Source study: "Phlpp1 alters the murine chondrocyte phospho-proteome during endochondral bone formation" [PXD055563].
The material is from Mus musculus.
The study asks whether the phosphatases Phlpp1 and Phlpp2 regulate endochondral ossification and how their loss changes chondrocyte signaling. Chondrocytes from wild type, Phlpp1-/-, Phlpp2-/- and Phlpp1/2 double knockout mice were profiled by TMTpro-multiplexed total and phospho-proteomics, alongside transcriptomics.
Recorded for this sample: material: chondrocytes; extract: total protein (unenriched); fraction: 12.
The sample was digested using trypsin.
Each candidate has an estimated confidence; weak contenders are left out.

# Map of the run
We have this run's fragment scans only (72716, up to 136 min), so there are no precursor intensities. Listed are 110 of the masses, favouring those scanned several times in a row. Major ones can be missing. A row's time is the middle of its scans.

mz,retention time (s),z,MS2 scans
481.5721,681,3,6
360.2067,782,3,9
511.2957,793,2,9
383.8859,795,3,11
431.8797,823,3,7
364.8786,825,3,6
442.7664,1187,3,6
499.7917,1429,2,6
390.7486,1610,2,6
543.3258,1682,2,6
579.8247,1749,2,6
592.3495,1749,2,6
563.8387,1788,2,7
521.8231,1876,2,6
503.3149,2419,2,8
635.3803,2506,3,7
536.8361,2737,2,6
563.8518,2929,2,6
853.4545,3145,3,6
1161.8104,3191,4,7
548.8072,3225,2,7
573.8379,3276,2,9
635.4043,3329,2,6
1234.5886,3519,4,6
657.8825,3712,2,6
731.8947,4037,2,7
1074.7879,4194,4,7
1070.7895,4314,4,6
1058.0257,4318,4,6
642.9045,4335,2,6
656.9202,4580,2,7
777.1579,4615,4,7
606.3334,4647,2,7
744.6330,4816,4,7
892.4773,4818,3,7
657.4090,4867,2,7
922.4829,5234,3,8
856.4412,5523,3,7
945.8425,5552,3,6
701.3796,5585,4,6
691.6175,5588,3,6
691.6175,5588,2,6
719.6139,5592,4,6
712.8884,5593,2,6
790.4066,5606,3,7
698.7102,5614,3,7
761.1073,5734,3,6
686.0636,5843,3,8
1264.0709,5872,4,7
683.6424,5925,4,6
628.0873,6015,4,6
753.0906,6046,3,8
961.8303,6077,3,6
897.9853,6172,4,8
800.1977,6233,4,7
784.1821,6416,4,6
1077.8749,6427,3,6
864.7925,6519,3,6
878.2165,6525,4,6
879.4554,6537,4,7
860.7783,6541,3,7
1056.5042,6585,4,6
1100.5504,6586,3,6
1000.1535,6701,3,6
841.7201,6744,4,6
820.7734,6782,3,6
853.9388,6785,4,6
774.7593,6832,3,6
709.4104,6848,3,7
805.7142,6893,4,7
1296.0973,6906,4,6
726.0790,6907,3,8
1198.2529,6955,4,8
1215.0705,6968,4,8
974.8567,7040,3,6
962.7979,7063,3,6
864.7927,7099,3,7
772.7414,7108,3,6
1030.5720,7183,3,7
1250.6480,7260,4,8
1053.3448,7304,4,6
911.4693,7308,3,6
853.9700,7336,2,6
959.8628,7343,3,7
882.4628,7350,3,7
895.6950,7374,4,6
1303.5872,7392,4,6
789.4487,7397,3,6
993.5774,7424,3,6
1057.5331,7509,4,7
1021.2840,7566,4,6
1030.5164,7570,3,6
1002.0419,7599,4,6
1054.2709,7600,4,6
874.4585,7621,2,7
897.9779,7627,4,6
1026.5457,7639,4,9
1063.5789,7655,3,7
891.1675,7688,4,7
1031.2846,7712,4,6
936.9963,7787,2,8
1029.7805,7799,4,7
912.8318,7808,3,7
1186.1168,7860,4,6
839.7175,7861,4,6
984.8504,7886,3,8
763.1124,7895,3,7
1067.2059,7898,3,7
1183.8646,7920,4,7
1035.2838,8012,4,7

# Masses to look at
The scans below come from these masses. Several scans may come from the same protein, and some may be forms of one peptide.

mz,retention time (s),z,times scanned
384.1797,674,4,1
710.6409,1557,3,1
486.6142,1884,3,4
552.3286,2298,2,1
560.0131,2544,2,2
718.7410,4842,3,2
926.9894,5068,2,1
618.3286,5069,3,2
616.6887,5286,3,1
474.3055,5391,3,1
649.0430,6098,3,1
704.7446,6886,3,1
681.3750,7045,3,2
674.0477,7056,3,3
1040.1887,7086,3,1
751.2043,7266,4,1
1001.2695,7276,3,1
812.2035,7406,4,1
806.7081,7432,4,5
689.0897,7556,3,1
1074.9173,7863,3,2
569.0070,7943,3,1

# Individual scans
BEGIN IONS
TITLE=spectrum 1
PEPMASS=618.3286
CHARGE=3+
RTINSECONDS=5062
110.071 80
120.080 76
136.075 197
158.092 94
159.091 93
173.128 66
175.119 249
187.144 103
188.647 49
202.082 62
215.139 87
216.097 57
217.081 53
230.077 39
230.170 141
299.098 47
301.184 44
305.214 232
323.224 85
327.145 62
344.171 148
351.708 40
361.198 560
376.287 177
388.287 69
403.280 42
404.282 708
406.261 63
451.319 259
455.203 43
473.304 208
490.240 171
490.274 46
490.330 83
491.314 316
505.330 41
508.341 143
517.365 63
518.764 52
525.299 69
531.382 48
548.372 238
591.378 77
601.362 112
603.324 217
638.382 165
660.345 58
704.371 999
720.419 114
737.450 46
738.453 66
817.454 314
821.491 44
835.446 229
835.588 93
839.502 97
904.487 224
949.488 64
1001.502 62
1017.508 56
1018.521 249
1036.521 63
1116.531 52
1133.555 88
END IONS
Fragment matches: y1-NH3 = 158.092 | imm W = 159.091 | y1 = 175.119 | internal IT-CO = 187.144 | internal NS = 202.082 | internal IT = 215.139 | internal SQ = 216.097 | internal TD = 217.081 | internal DN = 230.077 | whole tag = 305.214 | y2-NH3 = 344.171 | y2 = 361.198 | a1 = 376.287 | b1 = 404.282 | b2-H2O = 473.304 | y3 = 490.240 | b2 = 491.314 | a3 = 591.378 | b3-H2O = 601.362 | y4 = 603.324 | y5 = 704.371 | b4 = 720.419 | y6 = 817.454 | b5 = 835.446 | y7 = 904.487 | b6 = 949.488 | y8-NH3 = 1001.502 | y8 = 1018.521 | b7 = 1036.521 | y9-NH3 = 1116.531 | y9 = 1133.555
Assignment: (tmtpro)-VSQTDNSITLEWR (confidence 0.99)

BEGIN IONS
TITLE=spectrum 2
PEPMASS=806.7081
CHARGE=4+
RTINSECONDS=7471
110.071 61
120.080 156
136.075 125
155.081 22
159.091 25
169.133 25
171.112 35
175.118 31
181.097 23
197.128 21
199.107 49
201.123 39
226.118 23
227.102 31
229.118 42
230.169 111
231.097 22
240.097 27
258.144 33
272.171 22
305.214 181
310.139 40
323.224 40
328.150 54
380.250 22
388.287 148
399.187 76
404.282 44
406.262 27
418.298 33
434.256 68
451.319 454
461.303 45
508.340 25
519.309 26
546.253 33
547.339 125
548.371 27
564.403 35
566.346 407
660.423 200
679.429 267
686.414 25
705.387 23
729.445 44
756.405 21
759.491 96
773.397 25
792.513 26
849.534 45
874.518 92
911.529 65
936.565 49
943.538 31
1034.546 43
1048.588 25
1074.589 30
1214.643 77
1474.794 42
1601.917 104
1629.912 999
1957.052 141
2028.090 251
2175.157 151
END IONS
Fragment matches: imm F = 120.080 | imm Y = 136.075 | internal GL = 171.112 | internal PT-H2O = 181.097 | internal PT = 199.107 | internal IS = 201.123 | internal LD = 229.118 | internal TE = 231.097 | internal ISG = 258.144 | whole tag = 305.214 | internal PTE-H2O = 310.139 | internal PTE = 328.150 | internal PTEA = 399.187 | a1 = 406.262 | b1 = 434.256 | y1 = 451.319 | internal PTEAF = 546.253 | b2 = 547.339 | y2 = 566.346 | b3 = 660.423 | y3 = 679.429 | internal C(cam)YK(tmtpro) = 756.405 | b4 = 759.491 | y4 = 792.513 | y5 = 849.534 | b5 = 874.518 | y6 = 936.565 | b6 = 1034.546 | a8 = 1601.917 | b8 = 1629.912 | b11 = 1957.052 | b12 = 2028.090 | b13 = 2175.157
Assignment: (tmtpro)-ELLVDC(cam)YK(tmtpro)PTEAFISGLLDK(tmtpro) (confidence 0.99)

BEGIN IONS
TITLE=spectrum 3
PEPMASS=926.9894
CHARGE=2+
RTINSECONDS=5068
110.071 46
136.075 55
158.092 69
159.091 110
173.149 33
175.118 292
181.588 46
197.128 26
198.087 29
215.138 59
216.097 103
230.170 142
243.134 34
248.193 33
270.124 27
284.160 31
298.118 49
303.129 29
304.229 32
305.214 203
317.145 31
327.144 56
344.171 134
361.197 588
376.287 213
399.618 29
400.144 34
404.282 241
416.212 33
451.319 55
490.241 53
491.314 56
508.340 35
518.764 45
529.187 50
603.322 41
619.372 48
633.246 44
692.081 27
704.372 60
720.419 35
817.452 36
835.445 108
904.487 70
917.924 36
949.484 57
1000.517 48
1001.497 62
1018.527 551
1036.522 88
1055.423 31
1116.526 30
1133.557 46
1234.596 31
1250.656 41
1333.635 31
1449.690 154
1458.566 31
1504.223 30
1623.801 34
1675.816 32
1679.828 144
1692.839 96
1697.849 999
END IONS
Same neutral mass as scan 1, in a different charge state and at about the same time. Shared peaks include scan 1's y2, y3, y4, y5, y6, y7, y8 and y9.
Fragment matches: y1-NH3 = 158.092 | imm W = 159.091 | y1 = 175.118 | internal IT-H2O = 197.128 | internal SQ-H2O = 198.087 | internal IT = 215.138 | internal SQ = 216.097 | internal LE = 243.134 | whole tag = 305.214 | internal SQT = 317.145 | y2-NH3 = 344.171 | y2 = 361.197 | a1 = 376.287 | b1 = 404.282 | internal NSIT = 416.212 | y3 = 490.241 | b2 = 491.314 | y4 = 603.322 | b3 = 619.372 | y5 = 704.372 | b4 = 720.419 | y6 = 817.452 | b5 = 835.445 | y7 = 904.487 | b6 = 949.484 | y8-H2O = 1000.517 | y8-NH3 = 1001.497 | y8 = 1018.527 | b7 = 1036.522 | y9-NH3 = 1116.526 | y9 = 1133.557 | y10 = 1234.596 | b9 = 1250.656 | y12 = 1449.690
Assignment: (tmtpro)-VSQTDNSITLEWR (confidence 0.99)

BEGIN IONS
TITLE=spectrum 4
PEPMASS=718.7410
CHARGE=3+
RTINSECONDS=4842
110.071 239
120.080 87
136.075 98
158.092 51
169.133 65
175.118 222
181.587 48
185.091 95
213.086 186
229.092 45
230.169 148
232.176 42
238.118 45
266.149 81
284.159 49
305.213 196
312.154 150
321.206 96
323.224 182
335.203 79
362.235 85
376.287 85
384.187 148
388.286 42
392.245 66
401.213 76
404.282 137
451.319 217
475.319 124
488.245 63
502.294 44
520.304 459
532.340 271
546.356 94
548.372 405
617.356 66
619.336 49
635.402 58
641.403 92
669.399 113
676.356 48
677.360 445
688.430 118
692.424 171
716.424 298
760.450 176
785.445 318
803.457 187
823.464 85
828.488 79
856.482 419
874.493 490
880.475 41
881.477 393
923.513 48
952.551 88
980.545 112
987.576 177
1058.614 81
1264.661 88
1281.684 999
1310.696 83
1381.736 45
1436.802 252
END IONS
Fragment matches: internal PVS-H2O = 266.149 | internal PVS = 284.159 | whole tag = 305.213 | b1 = 392.245 | y1 = 451.319 | b2-H2O = 502.294 | b2 = 520.304 | y2 = 548.372 | b3 = 617.356 | y3 = 635.402 | a4 = 688.430 | y4 = 692.424 | b4 = 716.424 | b5-H2O = 785.445 | b5 = 803.457 | y5 = 823.464 | b6-H2O = 856.482 | b6 = 874.493 | b7 = 987.576 | b8 = 1058.614
Assignment: (tmtpro)-SQPVSAIATTAMGSPK(tmtpro) (confidence 0.99)
Probable co-eluting peptide: (tmtpro)-GIAVDYLPER (2+), giving y1 = 175.118 | y3 = 401.213 | b2 = 475.319 | b3 = 546.356 | y5 = 677.360 | b5 = 760.450 | b6 = 923.513

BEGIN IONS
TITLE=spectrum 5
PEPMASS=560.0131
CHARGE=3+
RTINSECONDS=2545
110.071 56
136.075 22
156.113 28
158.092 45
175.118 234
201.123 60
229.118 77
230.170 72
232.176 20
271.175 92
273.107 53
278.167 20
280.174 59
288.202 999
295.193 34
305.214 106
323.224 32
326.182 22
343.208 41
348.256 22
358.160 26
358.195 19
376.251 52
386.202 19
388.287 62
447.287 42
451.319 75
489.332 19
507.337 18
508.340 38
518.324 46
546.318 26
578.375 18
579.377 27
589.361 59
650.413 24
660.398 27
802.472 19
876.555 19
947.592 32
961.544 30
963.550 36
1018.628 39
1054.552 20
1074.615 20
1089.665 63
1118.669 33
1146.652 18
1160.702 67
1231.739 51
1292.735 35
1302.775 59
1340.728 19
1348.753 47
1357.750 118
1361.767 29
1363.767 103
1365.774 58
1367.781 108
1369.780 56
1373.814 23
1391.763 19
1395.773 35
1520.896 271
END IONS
Fragment matches: y1-NH3 = 158.092 | y1 = 175.118 | whole tag = 305.214 | y3-NH3 = 326.182 | y3 = 343.208 | a1 = 348.256 | b1 = 376.251 | b2 = 447.287 | b3 = 518.324 | b4 = 589.361 | b5 = 660.398 | b7 = 802.472 | y5 = 876.555 | y6 = 947.592 | y7 = 1018.628 | y8 = 1089.665 | y9 = 1160.702 | y10 = 1231.739 | y11 = 1302.775
Assignment: (tmtpro)-AAAAAAATK(tmtpro)PAR (confidence 0.99)

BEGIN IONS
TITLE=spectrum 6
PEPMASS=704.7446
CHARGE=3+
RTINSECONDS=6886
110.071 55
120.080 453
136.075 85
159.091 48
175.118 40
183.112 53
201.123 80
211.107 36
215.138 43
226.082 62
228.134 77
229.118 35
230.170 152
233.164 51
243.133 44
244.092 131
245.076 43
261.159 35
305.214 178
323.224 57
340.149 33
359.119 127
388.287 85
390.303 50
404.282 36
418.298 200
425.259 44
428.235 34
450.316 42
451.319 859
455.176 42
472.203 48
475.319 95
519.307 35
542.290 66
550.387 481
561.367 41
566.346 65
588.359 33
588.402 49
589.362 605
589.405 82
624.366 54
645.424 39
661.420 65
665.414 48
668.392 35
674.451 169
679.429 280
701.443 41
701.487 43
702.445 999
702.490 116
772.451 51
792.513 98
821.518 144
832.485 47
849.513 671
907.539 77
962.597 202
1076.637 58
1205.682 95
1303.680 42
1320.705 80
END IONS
Fragment matches: imm F = 120.080 | internal DL-CO = 201.123 | internal LE-CO = 215.138 | internal NE-H2O = 226.082 | internal NL = 228.134 | internal DL = 229.118 | internal LF-CO = 233.164 | internal LE = 243.133 | internal NE = 244.092 | internal ED = 245.076 | internal LF = 261.159 | whole tag = 305.214 | internal NED = 359.119 | a1 = 390.303 | b1 = 418.298 | y1 = 451.319 | internal LNED = 472.203 | b2 = 475.319 | y2 = 550.387 | a3 = 561.367 | b3 = 589.362 | y3-H2O = 661.420 | a4 = 674.451 | y3 = 679.429 | b4 = 702.445 | y4 = 792.513 | a5 = 821.518 | b5-NH3 = 832.485 | b5 = 849.513 | y5 = 907.539 | b6 = 962.597 | b7 = 1076.637 | b8 = 1205.682 | b9-NH3 = 1303.680 | b9 = 1320.705
Assignment: (tmtpro)-LGNLFLNEDLEVK(tmtpro) (confidence 0.99)

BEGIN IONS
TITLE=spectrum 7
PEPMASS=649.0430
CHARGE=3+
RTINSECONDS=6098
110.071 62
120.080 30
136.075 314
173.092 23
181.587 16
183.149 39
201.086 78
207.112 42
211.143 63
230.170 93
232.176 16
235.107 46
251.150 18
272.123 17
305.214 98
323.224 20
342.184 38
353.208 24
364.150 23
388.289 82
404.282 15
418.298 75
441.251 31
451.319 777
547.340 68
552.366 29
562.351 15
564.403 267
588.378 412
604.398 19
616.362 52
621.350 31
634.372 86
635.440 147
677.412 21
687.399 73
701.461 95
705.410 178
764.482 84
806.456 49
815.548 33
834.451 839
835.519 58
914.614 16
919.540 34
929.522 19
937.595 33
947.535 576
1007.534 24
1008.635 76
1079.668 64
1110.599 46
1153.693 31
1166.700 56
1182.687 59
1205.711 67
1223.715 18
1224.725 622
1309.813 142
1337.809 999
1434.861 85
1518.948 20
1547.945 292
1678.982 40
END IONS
Fragment matches: imm Y = 136.075 | internal AE-CO = 173.092 | internal AE = 201.086 | internal YA-CO = 207.112 | internal YA = 235.107 | internal AEA = 272.123 | whole tag = 305.214 | internal YAE = 364.150 | b1 = 418.298 | y1 = 451.319 | b2 = 547.340 | y2 = 564.403 | b3-H2O = 616.362 | b3 = 634.372 | y3 = 635.440 | a4 = 677.412 | b4-H2O = 687.399 | b4 = 705.410 | y4 = 764.482 | a5 = 806.456 | b5 = 834.451 | y5 = 835.519 | a6 = 919.540 | b6-H2O = 929.522 | b6 = 947.535 | b7 = 1110.599
Assignment: (tmtpro)-LESAELYAEAIK(tmtpro) (confidence 0.99)
Probable co-eluting peptide: (tmtpro)-K(tmtpro)EAAASGLPLMVIIHK(tmtpro) (4+), giving y2 = 588.378 | y3 = 701.461 | b3 = 937.595 | b4 = 1008.635 | b5 = 1079.668 | b6 = 1166.700 | b7 = 1223.715

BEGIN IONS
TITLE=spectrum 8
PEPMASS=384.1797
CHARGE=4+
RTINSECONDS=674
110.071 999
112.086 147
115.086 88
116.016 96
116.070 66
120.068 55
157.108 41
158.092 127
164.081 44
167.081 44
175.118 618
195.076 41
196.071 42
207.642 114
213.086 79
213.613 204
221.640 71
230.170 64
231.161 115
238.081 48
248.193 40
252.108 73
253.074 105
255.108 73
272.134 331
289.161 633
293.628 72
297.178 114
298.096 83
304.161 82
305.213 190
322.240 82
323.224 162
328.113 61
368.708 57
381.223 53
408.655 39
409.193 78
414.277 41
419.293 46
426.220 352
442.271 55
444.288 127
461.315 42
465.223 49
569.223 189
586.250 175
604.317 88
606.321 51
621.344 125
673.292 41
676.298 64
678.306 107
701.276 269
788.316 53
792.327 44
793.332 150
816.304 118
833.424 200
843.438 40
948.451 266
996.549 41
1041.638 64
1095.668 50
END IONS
Fragment matches: imm H = 110.071 | imm R-NH3 = 112.086 | y1-H2O = 157.108 | y1-NH3 = 158.092 | y1 = 175.118 | internal PN(deam) = 213.086 | y3 2+ = 213.613 | b1 2+ = 231.161 | internal HN = 252.108 | y2-NH3 = 272.134 | y2 = 289.161 | y4 2+ = 293.628 | internal C(cam)H = 298.096 | whole tag = 305.213 | internal PN(deam)D = 328.113 | y6 2+ = 408.655 | y3-NH3 = 409.193 | y3 = 426.220 | b1 = 461.315 | y4-NH3 = 569.223 | y4 = 586.250 | b2-NH3 = 604.317 | b2 = 621.344 | y5 = 701.276 | y6 = 816.304 | b4 = 833.424 | b5 = 948.451
Assignment: (tmtpro)-RC(cam)PN(deam)DC(cam)HNR (confidence 0.99)

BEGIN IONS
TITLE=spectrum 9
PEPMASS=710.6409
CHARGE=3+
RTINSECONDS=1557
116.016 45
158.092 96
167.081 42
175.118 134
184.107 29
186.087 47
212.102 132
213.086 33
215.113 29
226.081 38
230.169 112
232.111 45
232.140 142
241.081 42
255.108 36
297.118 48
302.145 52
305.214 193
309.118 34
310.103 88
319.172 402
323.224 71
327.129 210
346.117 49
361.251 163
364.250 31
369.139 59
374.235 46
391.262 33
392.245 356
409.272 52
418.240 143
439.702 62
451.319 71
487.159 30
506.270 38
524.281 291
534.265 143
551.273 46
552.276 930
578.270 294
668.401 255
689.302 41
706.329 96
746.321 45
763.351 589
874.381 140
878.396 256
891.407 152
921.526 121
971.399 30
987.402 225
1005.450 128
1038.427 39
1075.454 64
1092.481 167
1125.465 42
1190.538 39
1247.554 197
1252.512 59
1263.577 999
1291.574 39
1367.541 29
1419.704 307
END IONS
Fragment matches: y1-NH3 = 158.092 | y1 = 175.118 | internal PN-CO = 184.107 | internal QG = 186.087 | internal PN = 212.102 | y2-NH3 = 215.113 | y2 = 232.140 | y3-NH3 = 302.145 | whole tag = 305.214 | y3 = 319.172 | internal PND = 327.129 | internal GQC(cam) = 346.117 | a1 = 364.250 | b1 = 392.245 | y4 = 418.240 | internal C(cam)PND = 487.159 | a2 = 524.281 | b2-H2O = 534.265 | b2 = 552.276 | y5 = 578.270 | y6-NH3 = 689.302 | y6 = 706.329 | y7-NH3 = 746.321 | y7 = 763.351 | y8-NH3 = 874.381 | b5 = 878.396 | y8 = 891.407 | y9 = 1005.450 | b6 = 1038.427 | y10-NH3 = 1075.454 | y10 = 1092.481 | b7 = 1125.465 | y11 = 1252.512
Assignment: (tmtpro)-SC(cam)PNDC(cam)SNQGQC(cam)VSGR (confidence 0.99)

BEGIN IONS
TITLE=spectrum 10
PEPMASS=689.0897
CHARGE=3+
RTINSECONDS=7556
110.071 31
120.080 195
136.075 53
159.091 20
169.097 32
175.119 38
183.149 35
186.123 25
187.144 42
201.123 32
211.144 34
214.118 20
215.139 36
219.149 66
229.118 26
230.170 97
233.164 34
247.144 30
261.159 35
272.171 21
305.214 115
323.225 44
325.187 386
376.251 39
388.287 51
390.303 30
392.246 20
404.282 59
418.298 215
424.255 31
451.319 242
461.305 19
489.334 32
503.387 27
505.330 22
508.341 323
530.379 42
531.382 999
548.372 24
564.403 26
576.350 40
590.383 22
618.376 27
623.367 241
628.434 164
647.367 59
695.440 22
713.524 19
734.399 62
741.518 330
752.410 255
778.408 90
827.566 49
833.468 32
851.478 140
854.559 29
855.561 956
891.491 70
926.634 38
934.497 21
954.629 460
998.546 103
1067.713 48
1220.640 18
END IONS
Fragment matches: imm F = 120.080 | internal IP-CO = 183.149 | internal NV-CO = 186.123 | internal VE-CO = 201.123 | internal IP = 211.144 | internal NV = 214.118 | internal FV-CO = 219.149 | internal VE = 229.118 | internal LF-CO = 233.164 | internal FV = 247.144 | internal LF = 261.159 | whole tag = 305.214 | internal PLN = 325.187 | a1 = 390.303 | b1 = 418.298 | internal PLNV = 424.255 | y1 = 451.319 | a2 = 503.387 | y2 = 508.341 | b2 = 531.382 | y3 = 623.367 | b3 = 628.434 | a4 = 713.524 | y4-H2O = 734.399 | b4 = 741.518 | y4 = 752.410 | a5 = 827.566 | y5-H2O = 833.468 | y5 = 851.478 | b5 = 855.561 | a6 = 926.634 | b6 = 954.629 | y6 = 998.546 | b7 = 1067.713
Assignment: (tmtpro)-LIPLNVLFVEDGK(tmtpro) (confidence 0.99)

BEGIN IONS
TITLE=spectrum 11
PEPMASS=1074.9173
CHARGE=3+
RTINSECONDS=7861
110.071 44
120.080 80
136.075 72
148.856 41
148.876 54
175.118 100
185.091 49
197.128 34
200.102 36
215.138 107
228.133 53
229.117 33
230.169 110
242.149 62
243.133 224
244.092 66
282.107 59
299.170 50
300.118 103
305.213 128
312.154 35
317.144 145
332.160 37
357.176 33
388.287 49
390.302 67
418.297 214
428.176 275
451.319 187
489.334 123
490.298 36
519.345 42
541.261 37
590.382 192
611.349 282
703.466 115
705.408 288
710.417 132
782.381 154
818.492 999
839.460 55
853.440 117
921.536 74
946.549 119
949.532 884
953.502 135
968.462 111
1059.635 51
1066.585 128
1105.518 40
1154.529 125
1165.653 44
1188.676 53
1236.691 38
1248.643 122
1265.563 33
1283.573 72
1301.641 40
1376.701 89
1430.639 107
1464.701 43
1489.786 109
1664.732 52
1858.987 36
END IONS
Fragment matches: internal PS = 185.091 | internal TL-H2O = 197.128 | internal QA = 200.102 | internal TL = 215.138 | internal NL = 228.133 | internal LD = 229.117 | internal QI = 242.149 | internal DQ = 244.092 | internal PSD-H2O = 282.107 | internal ANL = 299.170 | internal PSD = 300.118 | whole tag = 305.213 | internal DQI = 357.176 | a1 = 390.302 | b1 = 418.297 | internal PSDQ = 428.176 | y1 = 451.319 | b2 = 489.334 | internal PSDQI = 541.261 | b3 = 590.382 | y2 = 611.349 | b4 = 703.466 | y3 = 710.417 | b5 = 818.492 | y4 = 839.460 | a6 = 921.536 | b6 = 949.532 | y5 = 953.502 | y6 = 1066.585 | y7 = 1165.653 | y8 = 1236.691 | b9 = 1248.643 | b10 = 1376.701 | b11 = 1489.786 | b15 = 1858.987
Assignment: (tmtpro)-IATLDMPSDQIAANLQAVINEVC(cam)K(tmtpro) (confidence 0.99)
Probable co-eluting peptide: (tmtpro)-TLADLQLEYLDLYLM(ox)HWPYAFER (3+), giving y1 = 175.118 | b2 = 519.345 | b4 = 705.408 | y6 = 782.381 | b6 = 946.549 | y7 = 968.462 | b7 = 1059.635 | y8 = 1105.518 | b8 = 1188.676

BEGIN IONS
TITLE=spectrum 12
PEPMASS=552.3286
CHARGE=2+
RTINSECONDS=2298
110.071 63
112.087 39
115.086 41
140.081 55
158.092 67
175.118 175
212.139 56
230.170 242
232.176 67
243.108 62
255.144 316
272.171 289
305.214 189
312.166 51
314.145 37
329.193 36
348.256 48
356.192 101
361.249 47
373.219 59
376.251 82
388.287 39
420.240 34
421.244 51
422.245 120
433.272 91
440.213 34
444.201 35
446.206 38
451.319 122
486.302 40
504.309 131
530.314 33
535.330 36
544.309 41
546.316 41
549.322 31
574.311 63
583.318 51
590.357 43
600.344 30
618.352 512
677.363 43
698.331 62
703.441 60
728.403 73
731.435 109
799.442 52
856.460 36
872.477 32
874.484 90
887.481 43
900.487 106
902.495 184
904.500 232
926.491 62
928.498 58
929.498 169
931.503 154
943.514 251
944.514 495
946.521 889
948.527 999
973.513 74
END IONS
Fragment matches: imm R-NH3 = 112.087 | y1-NH3 = 158.092 | y1 = 175.118 | internal GAN = 243.108 | y2-NH3 = 255.144 | y2 = 272.171 | whole tag = 305.214 | a1 = 348.256 | y3-NH3 = 356.192 | y3 = 373.219 | b1 = 376.251 | b2 = 433.272 | y4 = 486.302 | b3 = 504.309 | y5-NH3 = 583.318 | a4 = 590.357 | y5 = 600.344 | b4 = 618.352 | a5 = 703.441 | y7 = 728.403 | b5 = 731.435
Assignment: (tmtpro)-AGANITPR (confidence 0.99)

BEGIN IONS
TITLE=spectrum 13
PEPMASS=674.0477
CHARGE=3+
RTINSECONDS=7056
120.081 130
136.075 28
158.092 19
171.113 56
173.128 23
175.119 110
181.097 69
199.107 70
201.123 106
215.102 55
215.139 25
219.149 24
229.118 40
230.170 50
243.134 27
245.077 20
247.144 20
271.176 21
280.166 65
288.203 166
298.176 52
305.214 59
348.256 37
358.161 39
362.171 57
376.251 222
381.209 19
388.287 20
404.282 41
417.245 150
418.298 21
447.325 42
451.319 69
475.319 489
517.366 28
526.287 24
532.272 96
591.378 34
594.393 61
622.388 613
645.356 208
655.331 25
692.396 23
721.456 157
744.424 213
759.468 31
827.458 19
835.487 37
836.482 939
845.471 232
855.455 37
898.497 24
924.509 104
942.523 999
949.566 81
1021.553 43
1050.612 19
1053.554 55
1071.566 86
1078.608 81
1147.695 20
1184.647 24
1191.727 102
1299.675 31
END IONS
Fragment matches: imm F = 120.081 | y1-NH3 = 158.092 | internal PT-CO = 171.113 | internal TV-CO = 173.128 | y1 = 175.119 | internal PT-H2O = 181.097 | internal PT = 199.107 | internal TV = 201.123 | internal VD = 215.102 | internal LE-CO = 215.139 | internal VF-CO = 219.149 | internal DL = 229.118 | internal LE = 243.134 | internal DE = 245.077 | internal VF = 247.144 | y2-NH3 = 271.176 | internal PTV-H2O = 280.166 | y2 = 288.203 | internal PTV = 298.176 | whole tag = 305.214 | a1 = 348.256 | internal DLE = 358.161 | internal FVD = 362.171 | b1 = 376.251 | y3 = 417.245 | a2 = 447.325 | b2 = 475.319 | internal PTVID = 526.287 | y4 = 532.272 | a3 = 594.393 | b3 = 622.388 | y5 = 645.356 | internal PTVIDE = 655.331 | b4 = 721.456 | y6 = 744.424 | y7-H2O = 827.458 | b5 = 836.482 | y7 = 845.471 | y8-H2O = 924.509 | y8 = 942.523 | b6 = 949.566 | a7 = 1050.612 | y9-H2O = 1053.554 | y9 = 1071.566 | b7 = 1078.608 | y10 = 1184.647 | y11 = 1299.675
Assignment: (tmtpro)-AVFVDLEPTVIDEIR (confidence 0.99)

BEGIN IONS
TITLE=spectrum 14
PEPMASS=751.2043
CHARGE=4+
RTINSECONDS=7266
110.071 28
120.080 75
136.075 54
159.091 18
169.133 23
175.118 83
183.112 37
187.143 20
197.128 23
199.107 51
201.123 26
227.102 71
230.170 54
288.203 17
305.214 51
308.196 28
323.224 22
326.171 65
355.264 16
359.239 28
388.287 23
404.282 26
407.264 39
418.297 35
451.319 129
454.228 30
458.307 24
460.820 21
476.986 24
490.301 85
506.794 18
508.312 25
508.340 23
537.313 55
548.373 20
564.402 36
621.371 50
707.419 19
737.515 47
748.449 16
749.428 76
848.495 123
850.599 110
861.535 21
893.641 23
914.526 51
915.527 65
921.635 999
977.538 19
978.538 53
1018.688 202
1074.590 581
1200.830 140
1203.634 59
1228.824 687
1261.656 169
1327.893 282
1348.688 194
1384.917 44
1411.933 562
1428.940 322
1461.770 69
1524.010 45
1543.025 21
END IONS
Fragment matches: imm Y = 136.075 | y1 = 175.118 | internal VT-H2O = 183.112 | internal EP-CO = 199.107 | internal VT = 201.123 | internal EP = 227.102 | y2 = 288.203 | whole tag = 305.214 | internal PPL = 308.196 | internal PEV = 326.171 | y3 = 359.239 | internal PPLV = 407.264 | internal PEVQ = 454.228 | y4 = 458.307 | internal PPLVT = 508.312 | y5 = 621.371 | b1 = 737.515 | y6 = 749.428 | y7 = 848.495 | b2 = 850.599 | a3 = 893.641 | b3 = 921.635 | y8 = 977.538 | b4 = 1018.688 | y9 = 1074.590 | a6 = 1200.830 | y10 = 1203.634 | b6 = 1228.824 | b7 = 1327.893 | b8 = 1428.940 | b9-H2O = 1524.010
Assignment: (tmtpro)-K(tmtpro)LAPPLVTLLSGEPEVQYVALR (confidence 0.99)

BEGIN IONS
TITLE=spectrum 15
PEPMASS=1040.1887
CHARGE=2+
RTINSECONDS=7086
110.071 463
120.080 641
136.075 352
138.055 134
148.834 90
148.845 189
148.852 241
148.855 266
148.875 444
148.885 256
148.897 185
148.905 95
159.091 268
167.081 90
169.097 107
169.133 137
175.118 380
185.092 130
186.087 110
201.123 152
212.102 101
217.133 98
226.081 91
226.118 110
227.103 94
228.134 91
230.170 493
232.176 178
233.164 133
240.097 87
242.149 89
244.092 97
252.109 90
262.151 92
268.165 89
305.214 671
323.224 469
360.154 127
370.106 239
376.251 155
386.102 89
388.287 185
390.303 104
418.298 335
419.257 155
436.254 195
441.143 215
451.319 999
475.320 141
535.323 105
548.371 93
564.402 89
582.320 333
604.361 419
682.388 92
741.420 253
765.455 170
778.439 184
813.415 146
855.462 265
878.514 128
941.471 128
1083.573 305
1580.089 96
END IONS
Fragment matches: nothing assigned
Assignment: no peptide assigned

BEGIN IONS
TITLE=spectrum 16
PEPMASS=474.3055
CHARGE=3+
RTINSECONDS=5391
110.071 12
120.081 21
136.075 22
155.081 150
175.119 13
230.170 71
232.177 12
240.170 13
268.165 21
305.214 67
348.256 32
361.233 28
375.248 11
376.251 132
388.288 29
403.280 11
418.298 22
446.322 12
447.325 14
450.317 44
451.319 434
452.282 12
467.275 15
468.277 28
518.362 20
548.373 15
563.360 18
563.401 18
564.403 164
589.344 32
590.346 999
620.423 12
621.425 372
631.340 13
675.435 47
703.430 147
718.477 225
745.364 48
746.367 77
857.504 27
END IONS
Fragment matches: internal PG = 155.081 | internal IPG = 268.165 | whole tag = 305.214 | a1 = 348.256 | b1 = 376.251 | a2 = 447.325 | y1 = 451.319 | y2 = 564.403 | b3 = 590.346 | y3 = 621.425 | a4 = 675.435 | b4 = 703.430 | y4 = 718.477 | b6 = 857.504
Assignment: (tmtpro)-AVDIPGLK(tmtpro) (confidence 0.99)

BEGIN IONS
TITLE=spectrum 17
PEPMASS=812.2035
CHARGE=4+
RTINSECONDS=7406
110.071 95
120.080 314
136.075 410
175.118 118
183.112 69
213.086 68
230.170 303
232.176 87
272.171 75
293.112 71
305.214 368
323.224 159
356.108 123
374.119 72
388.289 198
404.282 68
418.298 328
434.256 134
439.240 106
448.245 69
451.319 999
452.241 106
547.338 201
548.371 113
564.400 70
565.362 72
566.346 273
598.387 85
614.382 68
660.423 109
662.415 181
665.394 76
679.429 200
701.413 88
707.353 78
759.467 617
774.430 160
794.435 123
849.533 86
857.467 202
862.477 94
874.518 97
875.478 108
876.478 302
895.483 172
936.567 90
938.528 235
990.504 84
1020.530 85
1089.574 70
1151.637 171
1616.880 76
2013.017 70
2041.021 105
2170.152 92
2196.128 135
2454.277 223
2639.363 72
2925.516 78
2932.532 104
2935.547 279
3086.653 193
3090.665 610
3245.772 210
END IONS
Compared with scan 2, this peptide measures about 21.98 Da heavier. Shared peaks include that scan's b2, b3, b5, y1, y2, y3, y5 and y6.
Fragment matches: imm F = 120.080 | imm Y = 136.075 | whole tag = 305.214 | b1 = 434.256 | y1 = 451.319 | b2 = 547.338 | y2 = 566.346 | b3 = 660.423 | y3 = 679.429 | y5 = 849.533 | b5 = 874.518 | y6 = 936.567 | y12 = 1616.880 | b16 = 2454.277 | prec = 3245.772
Assignment: (tmtpro)-ELLVDC(cam)YK(tmtpro)PTEAFISGLLDK(tmtpro), carrying a sodium ion in place of a proton (+21.982 Da) at an undetermined site (confidence 0.90)

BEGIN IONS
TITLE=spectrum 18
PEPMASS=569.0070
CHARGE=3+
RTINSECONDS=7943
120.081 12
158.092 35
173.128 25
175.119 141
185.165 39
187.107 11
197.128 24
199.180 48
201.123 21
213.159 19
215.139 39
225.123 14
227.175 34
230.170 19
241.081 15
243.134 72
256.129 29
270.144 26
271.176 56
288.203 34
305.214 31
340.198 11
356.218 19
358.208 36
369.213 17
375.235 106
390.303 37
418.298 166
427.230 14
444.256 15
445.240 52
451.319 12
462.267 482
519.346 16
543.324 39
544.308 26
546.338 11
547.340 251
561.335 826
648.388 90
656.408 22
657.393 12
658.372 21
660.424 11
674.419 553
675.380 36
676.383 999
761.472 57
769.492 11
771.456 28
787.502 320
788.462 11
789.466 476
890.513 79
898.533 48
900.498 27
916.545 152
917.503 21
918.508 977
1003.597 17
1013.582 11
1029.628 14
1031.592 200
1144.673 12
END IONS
Fragment matches: y1-NH3 = 158.092 | internal SL-CO = 173.128 | y1 = 175.119 | internal LV-CO = 185.165 | internal VS = 187.107 | internal LL-CO = 199.180 | internal SL = 201.123 | internal LV = 213.159 | internal EL-CO = 215.139 | internal EL-H2O = 225.123 | internal LL = 227.175 | internal EL = 243.134 | y2-NH3 = 271.176 | y2 = 288.203 | whole tag = 305.214 | internal LEL = 356.218 | y3-NH3 = 358.208 | y3 = 375.235 | a1 = 390.303 | b1 = 418.298 | y4-H2O = 444.256 | y4-NH3 = 445.240 | y4 = 462.267 | a2 = 519.346 | y5-H2O = 543.324 | y5-NH3 = 544.308 | b2 = 547.340 | y5 = 561.335 | a3 = 648.388 | y6-H2O = 656.408 | y6-NH3 = 657.393 | b3-H2O = 658.372 | y6 = 674.419 | b3 = 676.383 | a4 = 761.472 | y7-H2O = 769.492 | b4-H2O = 771.456 | y7 = 787.502 | b4 = 789.466 | a5 = 890.513 | y8-H2O = 898.533 | b5-H2O = 900.498 | y8 = 916.545 | b5 = 918.508 | a6 = 1003.597 | b6-H2O = 1013.582 | y9 = 1029.628 | b6 = 1031.592 | b7 = 1144.673
Assignment: (tmtpro)-LEELELLVSSLR (confidence 0.99)

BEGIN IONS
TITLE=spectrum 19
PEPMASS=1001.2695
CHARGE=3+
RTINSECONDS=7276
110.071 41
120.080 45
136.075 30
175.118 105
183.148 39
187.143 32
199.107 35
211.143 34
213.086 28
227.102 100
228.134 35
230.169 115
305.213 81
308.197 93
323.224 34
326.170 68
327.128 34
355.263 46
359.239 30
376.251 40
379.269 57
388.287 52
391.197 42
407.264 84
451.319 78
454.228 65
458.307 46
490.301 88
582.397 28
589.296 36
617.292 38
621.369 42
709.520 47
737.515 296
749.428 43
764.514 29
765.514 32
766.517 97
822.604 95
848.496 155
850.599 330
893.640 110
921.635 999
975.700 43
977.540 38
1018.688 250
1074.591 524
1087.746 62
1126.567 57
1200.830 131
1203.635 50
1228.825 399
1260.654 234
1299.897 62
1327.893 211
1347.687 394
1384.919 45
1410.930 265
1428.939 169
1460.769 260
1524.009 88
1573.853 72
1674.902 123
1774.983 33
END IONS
Same neutral mass as scan 14, at another charge and at about the same time. Shared peaks include scan 14's y3, y4, y5, y6, y7, y8, y9 and y10.
Fragment matches: imm Y = 136.075 | y1 = 175.118 | internal PL-CO = 183.148 | internal EP-CO = 199.107 | internal PL = 211.143 | internal EP = 227.102 | internal VQ = 228.134 | whole tag = 305.213 | internal PPL = 308.197 | internal PEV = 326.170 | y3 = 359.239 | internal VQY = 391.197 | internal PPLV = 407.264 | internal PEVQ = 454.228 | y4 = 458.307 | internal PEVQY = 617.292 | y5 = 621.369 | a1 = 709.520 | b1 = 737.515 | y6 = 749.428 | a2 = 822.604 | y7 = 848.496 | b2 = 850.599 | a3 = 893.640 | b3 = 921.635 | y8 = 977.540 | b4 = 1018.688 | y9 = 1074.591 | a6 = 1200.830 | y10 = 1203.635 | b6 = 1228.825 | y11 = 1260.654 | a7 = 1299.897 | b7 = 1327.893 | y12 = 1347.687 | b8-H2O = 1410.930 | b8 = 1428.939 | y13 = 1460.769 | b9-H2O = 1524.009 | y14 = 1573.853 | y15 = 1674.902
Assignment: (tmtpro)-K(tmtpro)LAPPLVTLLSGEPEVQYVALR (confidence 0.99)

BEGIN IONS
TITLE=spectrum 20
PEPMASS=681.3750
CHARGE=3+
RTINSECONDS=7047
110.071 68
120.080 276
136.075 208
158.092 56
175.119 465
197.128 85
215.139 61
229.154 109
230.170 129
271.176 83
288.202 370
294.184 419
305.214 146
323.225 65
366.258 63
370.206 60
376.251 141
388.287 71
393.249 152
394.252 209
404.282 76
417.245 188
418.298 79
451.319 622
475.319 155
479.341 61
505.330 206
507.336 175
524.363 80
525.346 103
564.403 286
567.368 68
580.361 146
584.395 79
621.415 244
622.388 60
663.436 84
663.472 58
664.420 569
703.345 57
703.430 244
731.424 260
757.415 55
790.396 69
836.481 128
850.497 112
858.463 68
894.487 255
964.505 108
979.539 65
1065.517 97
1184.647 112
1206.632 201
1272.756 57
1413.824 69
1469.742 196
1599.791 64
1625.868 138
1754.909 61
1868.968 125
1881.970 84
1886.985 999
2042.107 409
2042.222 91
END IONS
Compared with scan 13, the neutral mass is about 21.98 Da heavier. Shared peaks include scan 13's b1, b2, b3, y1, y2, y3 and y10. Shifted by that mass: that scan's b5 to 858.463.
Fragment matches: imm F = 120.080 | y1-NH3 = 158.092 | y1 = 175.119 | y2-NH3 = 271.176 | y2 = 288.202 | whole tag = 305.214 | b1 = 376.251 | y3 = 417.245 | b2 = 475.319 | b3 = 622.388 | b5 = 858.463 | y10 = 1184.647 | b12 = 1625.868 | b13 = 1754.909 | prec = 2042.107
Assignment: (tmtpro)-AVFVDLEPTVIDEIR, carrying a sodium ion in place of a proton (+21.982 Da) at an undetermined site (confidence 0.90)

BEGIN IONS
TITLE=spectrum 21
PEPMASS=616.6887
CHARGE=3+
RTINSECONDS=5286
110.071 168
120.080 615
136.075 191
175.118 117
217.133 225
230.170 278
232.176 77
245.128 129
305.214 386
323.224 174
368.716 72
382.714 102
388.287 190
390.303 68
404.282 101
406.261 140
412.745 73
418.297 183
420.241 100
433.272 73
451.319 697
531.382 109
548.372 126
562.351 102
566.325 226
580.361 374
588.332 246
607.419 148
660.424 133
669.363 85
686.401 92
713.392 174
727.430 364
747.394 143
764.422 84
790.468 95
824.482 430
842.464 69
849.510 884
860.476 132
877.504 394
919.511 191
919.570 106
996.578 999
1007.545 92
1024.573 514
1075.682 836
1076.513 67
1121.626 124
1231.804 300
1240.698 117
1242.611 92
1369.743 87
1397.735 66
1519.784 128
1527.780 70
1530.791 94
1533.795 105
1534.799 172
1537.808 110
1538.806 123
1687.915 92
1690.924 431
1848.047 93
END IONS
Fragment matches: imm F = 120.080 | whole tag = 305.214 | b4 2+ = 382.714 | y4 2+ = 412.745 | y1 = 451.319 | y2-H2O = 562.351 | y2 = 580.361 | y3 = 727.430 | b4-NH3 = 747.394 | b4 = 764.422 | y4 = 824.482 | a5 = 849.510 | b5-NH3 = 860.476 | b5 = 877.504 | a6 = 996.578 | b6-NH3 = 1007.545 | b6 = 1024.573 | b7 = 1121.626 | a9 = 1369.743 | b9 = 1397.735 | prec = 1848.047
Assignment: (tmtpro)-RDTSLFPFEK(tmtpro) (confidence 0.99)

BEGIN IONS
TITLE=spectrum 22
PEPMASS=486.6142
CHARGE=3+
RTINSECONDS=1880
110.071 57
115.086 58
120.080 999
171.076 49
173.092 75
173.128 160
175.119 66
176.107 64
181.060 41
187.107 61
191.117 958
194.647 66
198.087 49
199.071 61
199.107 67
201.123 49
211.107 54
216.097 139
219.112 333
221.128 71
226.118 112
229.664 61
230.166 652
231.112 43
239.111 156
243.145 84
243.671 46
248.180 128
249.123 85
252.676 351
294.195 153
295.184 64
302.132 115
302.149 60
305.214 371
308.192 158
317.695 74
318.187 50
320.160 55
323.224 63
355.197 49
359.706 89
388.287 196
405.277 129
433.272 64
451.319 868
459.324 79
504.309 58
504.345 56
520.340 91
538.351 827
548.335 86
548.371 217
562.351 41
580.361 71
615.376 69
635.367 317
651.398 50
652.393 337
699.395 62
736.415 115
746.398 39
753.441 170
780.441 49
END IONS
Fragment matches: whole tag = 305.214 | y1 = 451.319 | y2 = 548.371 | b4 = 635.367
Assignment: (tmtpro)-ASTAMGSPK(tmtpro) (confidence 0.90)

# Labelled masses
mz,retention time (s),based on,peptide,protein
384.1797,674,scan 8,(tmtpro)-RC(cam)PN(deam)DC(cam)HNR,Tnc
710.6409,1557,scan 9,(tmtpro)-SC(cam)PNDC(cam)SNQGQC(cam)VSGR,Tnc
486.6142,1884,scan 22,(tmtpro)-ASTAMGSPK(tmtpro),a variant or close relative of Tnc
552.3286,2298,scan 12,(tmtpro)-AGANITPR,Plk1
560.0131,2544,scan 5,(tmtpro)-AAAAAAATK(tmtpro)PAR,Mrpl1
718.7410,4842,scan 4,(tmtpro)-SQPVSAIATTAMGSPK(tmtpro),Tnc
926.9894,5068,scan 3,(tmtpro)-VSQTDNSITLEWR,Tnc
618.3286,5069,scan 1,(tmtpro)-VSQTDNSITLEWR,Tnc
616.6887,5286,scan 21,(tmtpro)-RDTSLFPFEK(tmtpro),Mrpl40
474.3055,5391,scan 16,(tmtpro)-AVDIPGLK(tmtpro),Tnc
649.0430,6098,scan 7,(tmtpro)-LESAELYAEAIK(tmtpro),Mrpl40
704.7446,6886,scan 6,(tmtpro)-LGNLFLNEDLEVK(tmtpro),Plk1
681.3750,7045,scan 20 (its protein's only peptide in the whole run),(tmtpro)-AVFVDLEPTVIDEIR with a sodium ion in place of a proton (+21.982 Da); the site is not settled,Tuba4a (rests on one peptide)
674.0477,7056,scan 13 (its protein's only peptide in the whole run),(tmtpro)-AVFVDLEPTVIDEIR,Tuba4a (rests on one peptide)
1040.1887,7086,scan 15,unassigned,-
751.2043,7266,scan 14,(tmtpro)-K(tmtpro)LAPPLVTLLSGEPEVQYVALR,Ap2b1
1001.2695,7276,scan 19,(tmtpro)-K(tmtpro)LAPPLVTLLSGEPEVQYVALR,Ap2b1
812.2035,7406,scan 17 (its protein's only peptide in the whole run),(tmtpro)-ELLVDC(cam)YK(tmtpro)PTEAFISGLLDK(tmtpro) with a sodium ion in place of a proton (+21.982 Da) (unlocalised),Ppp1r14b (rests on one peptide)
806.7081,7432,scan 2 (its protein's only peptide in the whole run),(tmtpro)-ELLVDC(cam)YK(tmtpro)PTEAFISGLLDK(tmtpro),Ppp1r14b (rests on one peptide)
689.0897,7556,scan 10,(tmtpro)-LIPLNVLFVEDGK(tmtpro),Ap2b1
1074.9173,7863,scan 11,(tmtpro)-IATLDMPSDQIAANLQAVINEVC(cam)K(tmtpro),Mrpl1
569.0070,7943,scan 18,(tmtpro)-LEELELLVSSLR,Tnc

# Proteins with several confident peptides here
- Scans 1, 3, 4, 8, 9, 16, 18 and 22: 7 peptides of Tenascin (Tnc, Q80YX1) or of its close relatives.
- Scans 5 and 11: 2 peptides of Large ribosomal subunit protein uL1m (Mrpl1, Q99N96). These scans cover residues 44-55 and 262-285 of its 336 residues.
- Scans 6 and 12: 2 peptides of Serine/threonine-protein kinase PLK1 (Plk1, Q07832). These scans cover residues 179-191 and 493-500 of its 603 residues.
- Scans 7 and 21: 2 peptides of Large ribosomal subunit protein mL40 (Mrpl40, Q9Z2Q5). These scans cover residues 152-173 of its 206 residues.
- Scans 10, 14 and 19: 2 peptides of AP-2 complex subunit beta (Ap2b1, Q9DBG3). These scans cover residues 283-304 and 819-831 of its 937 residues.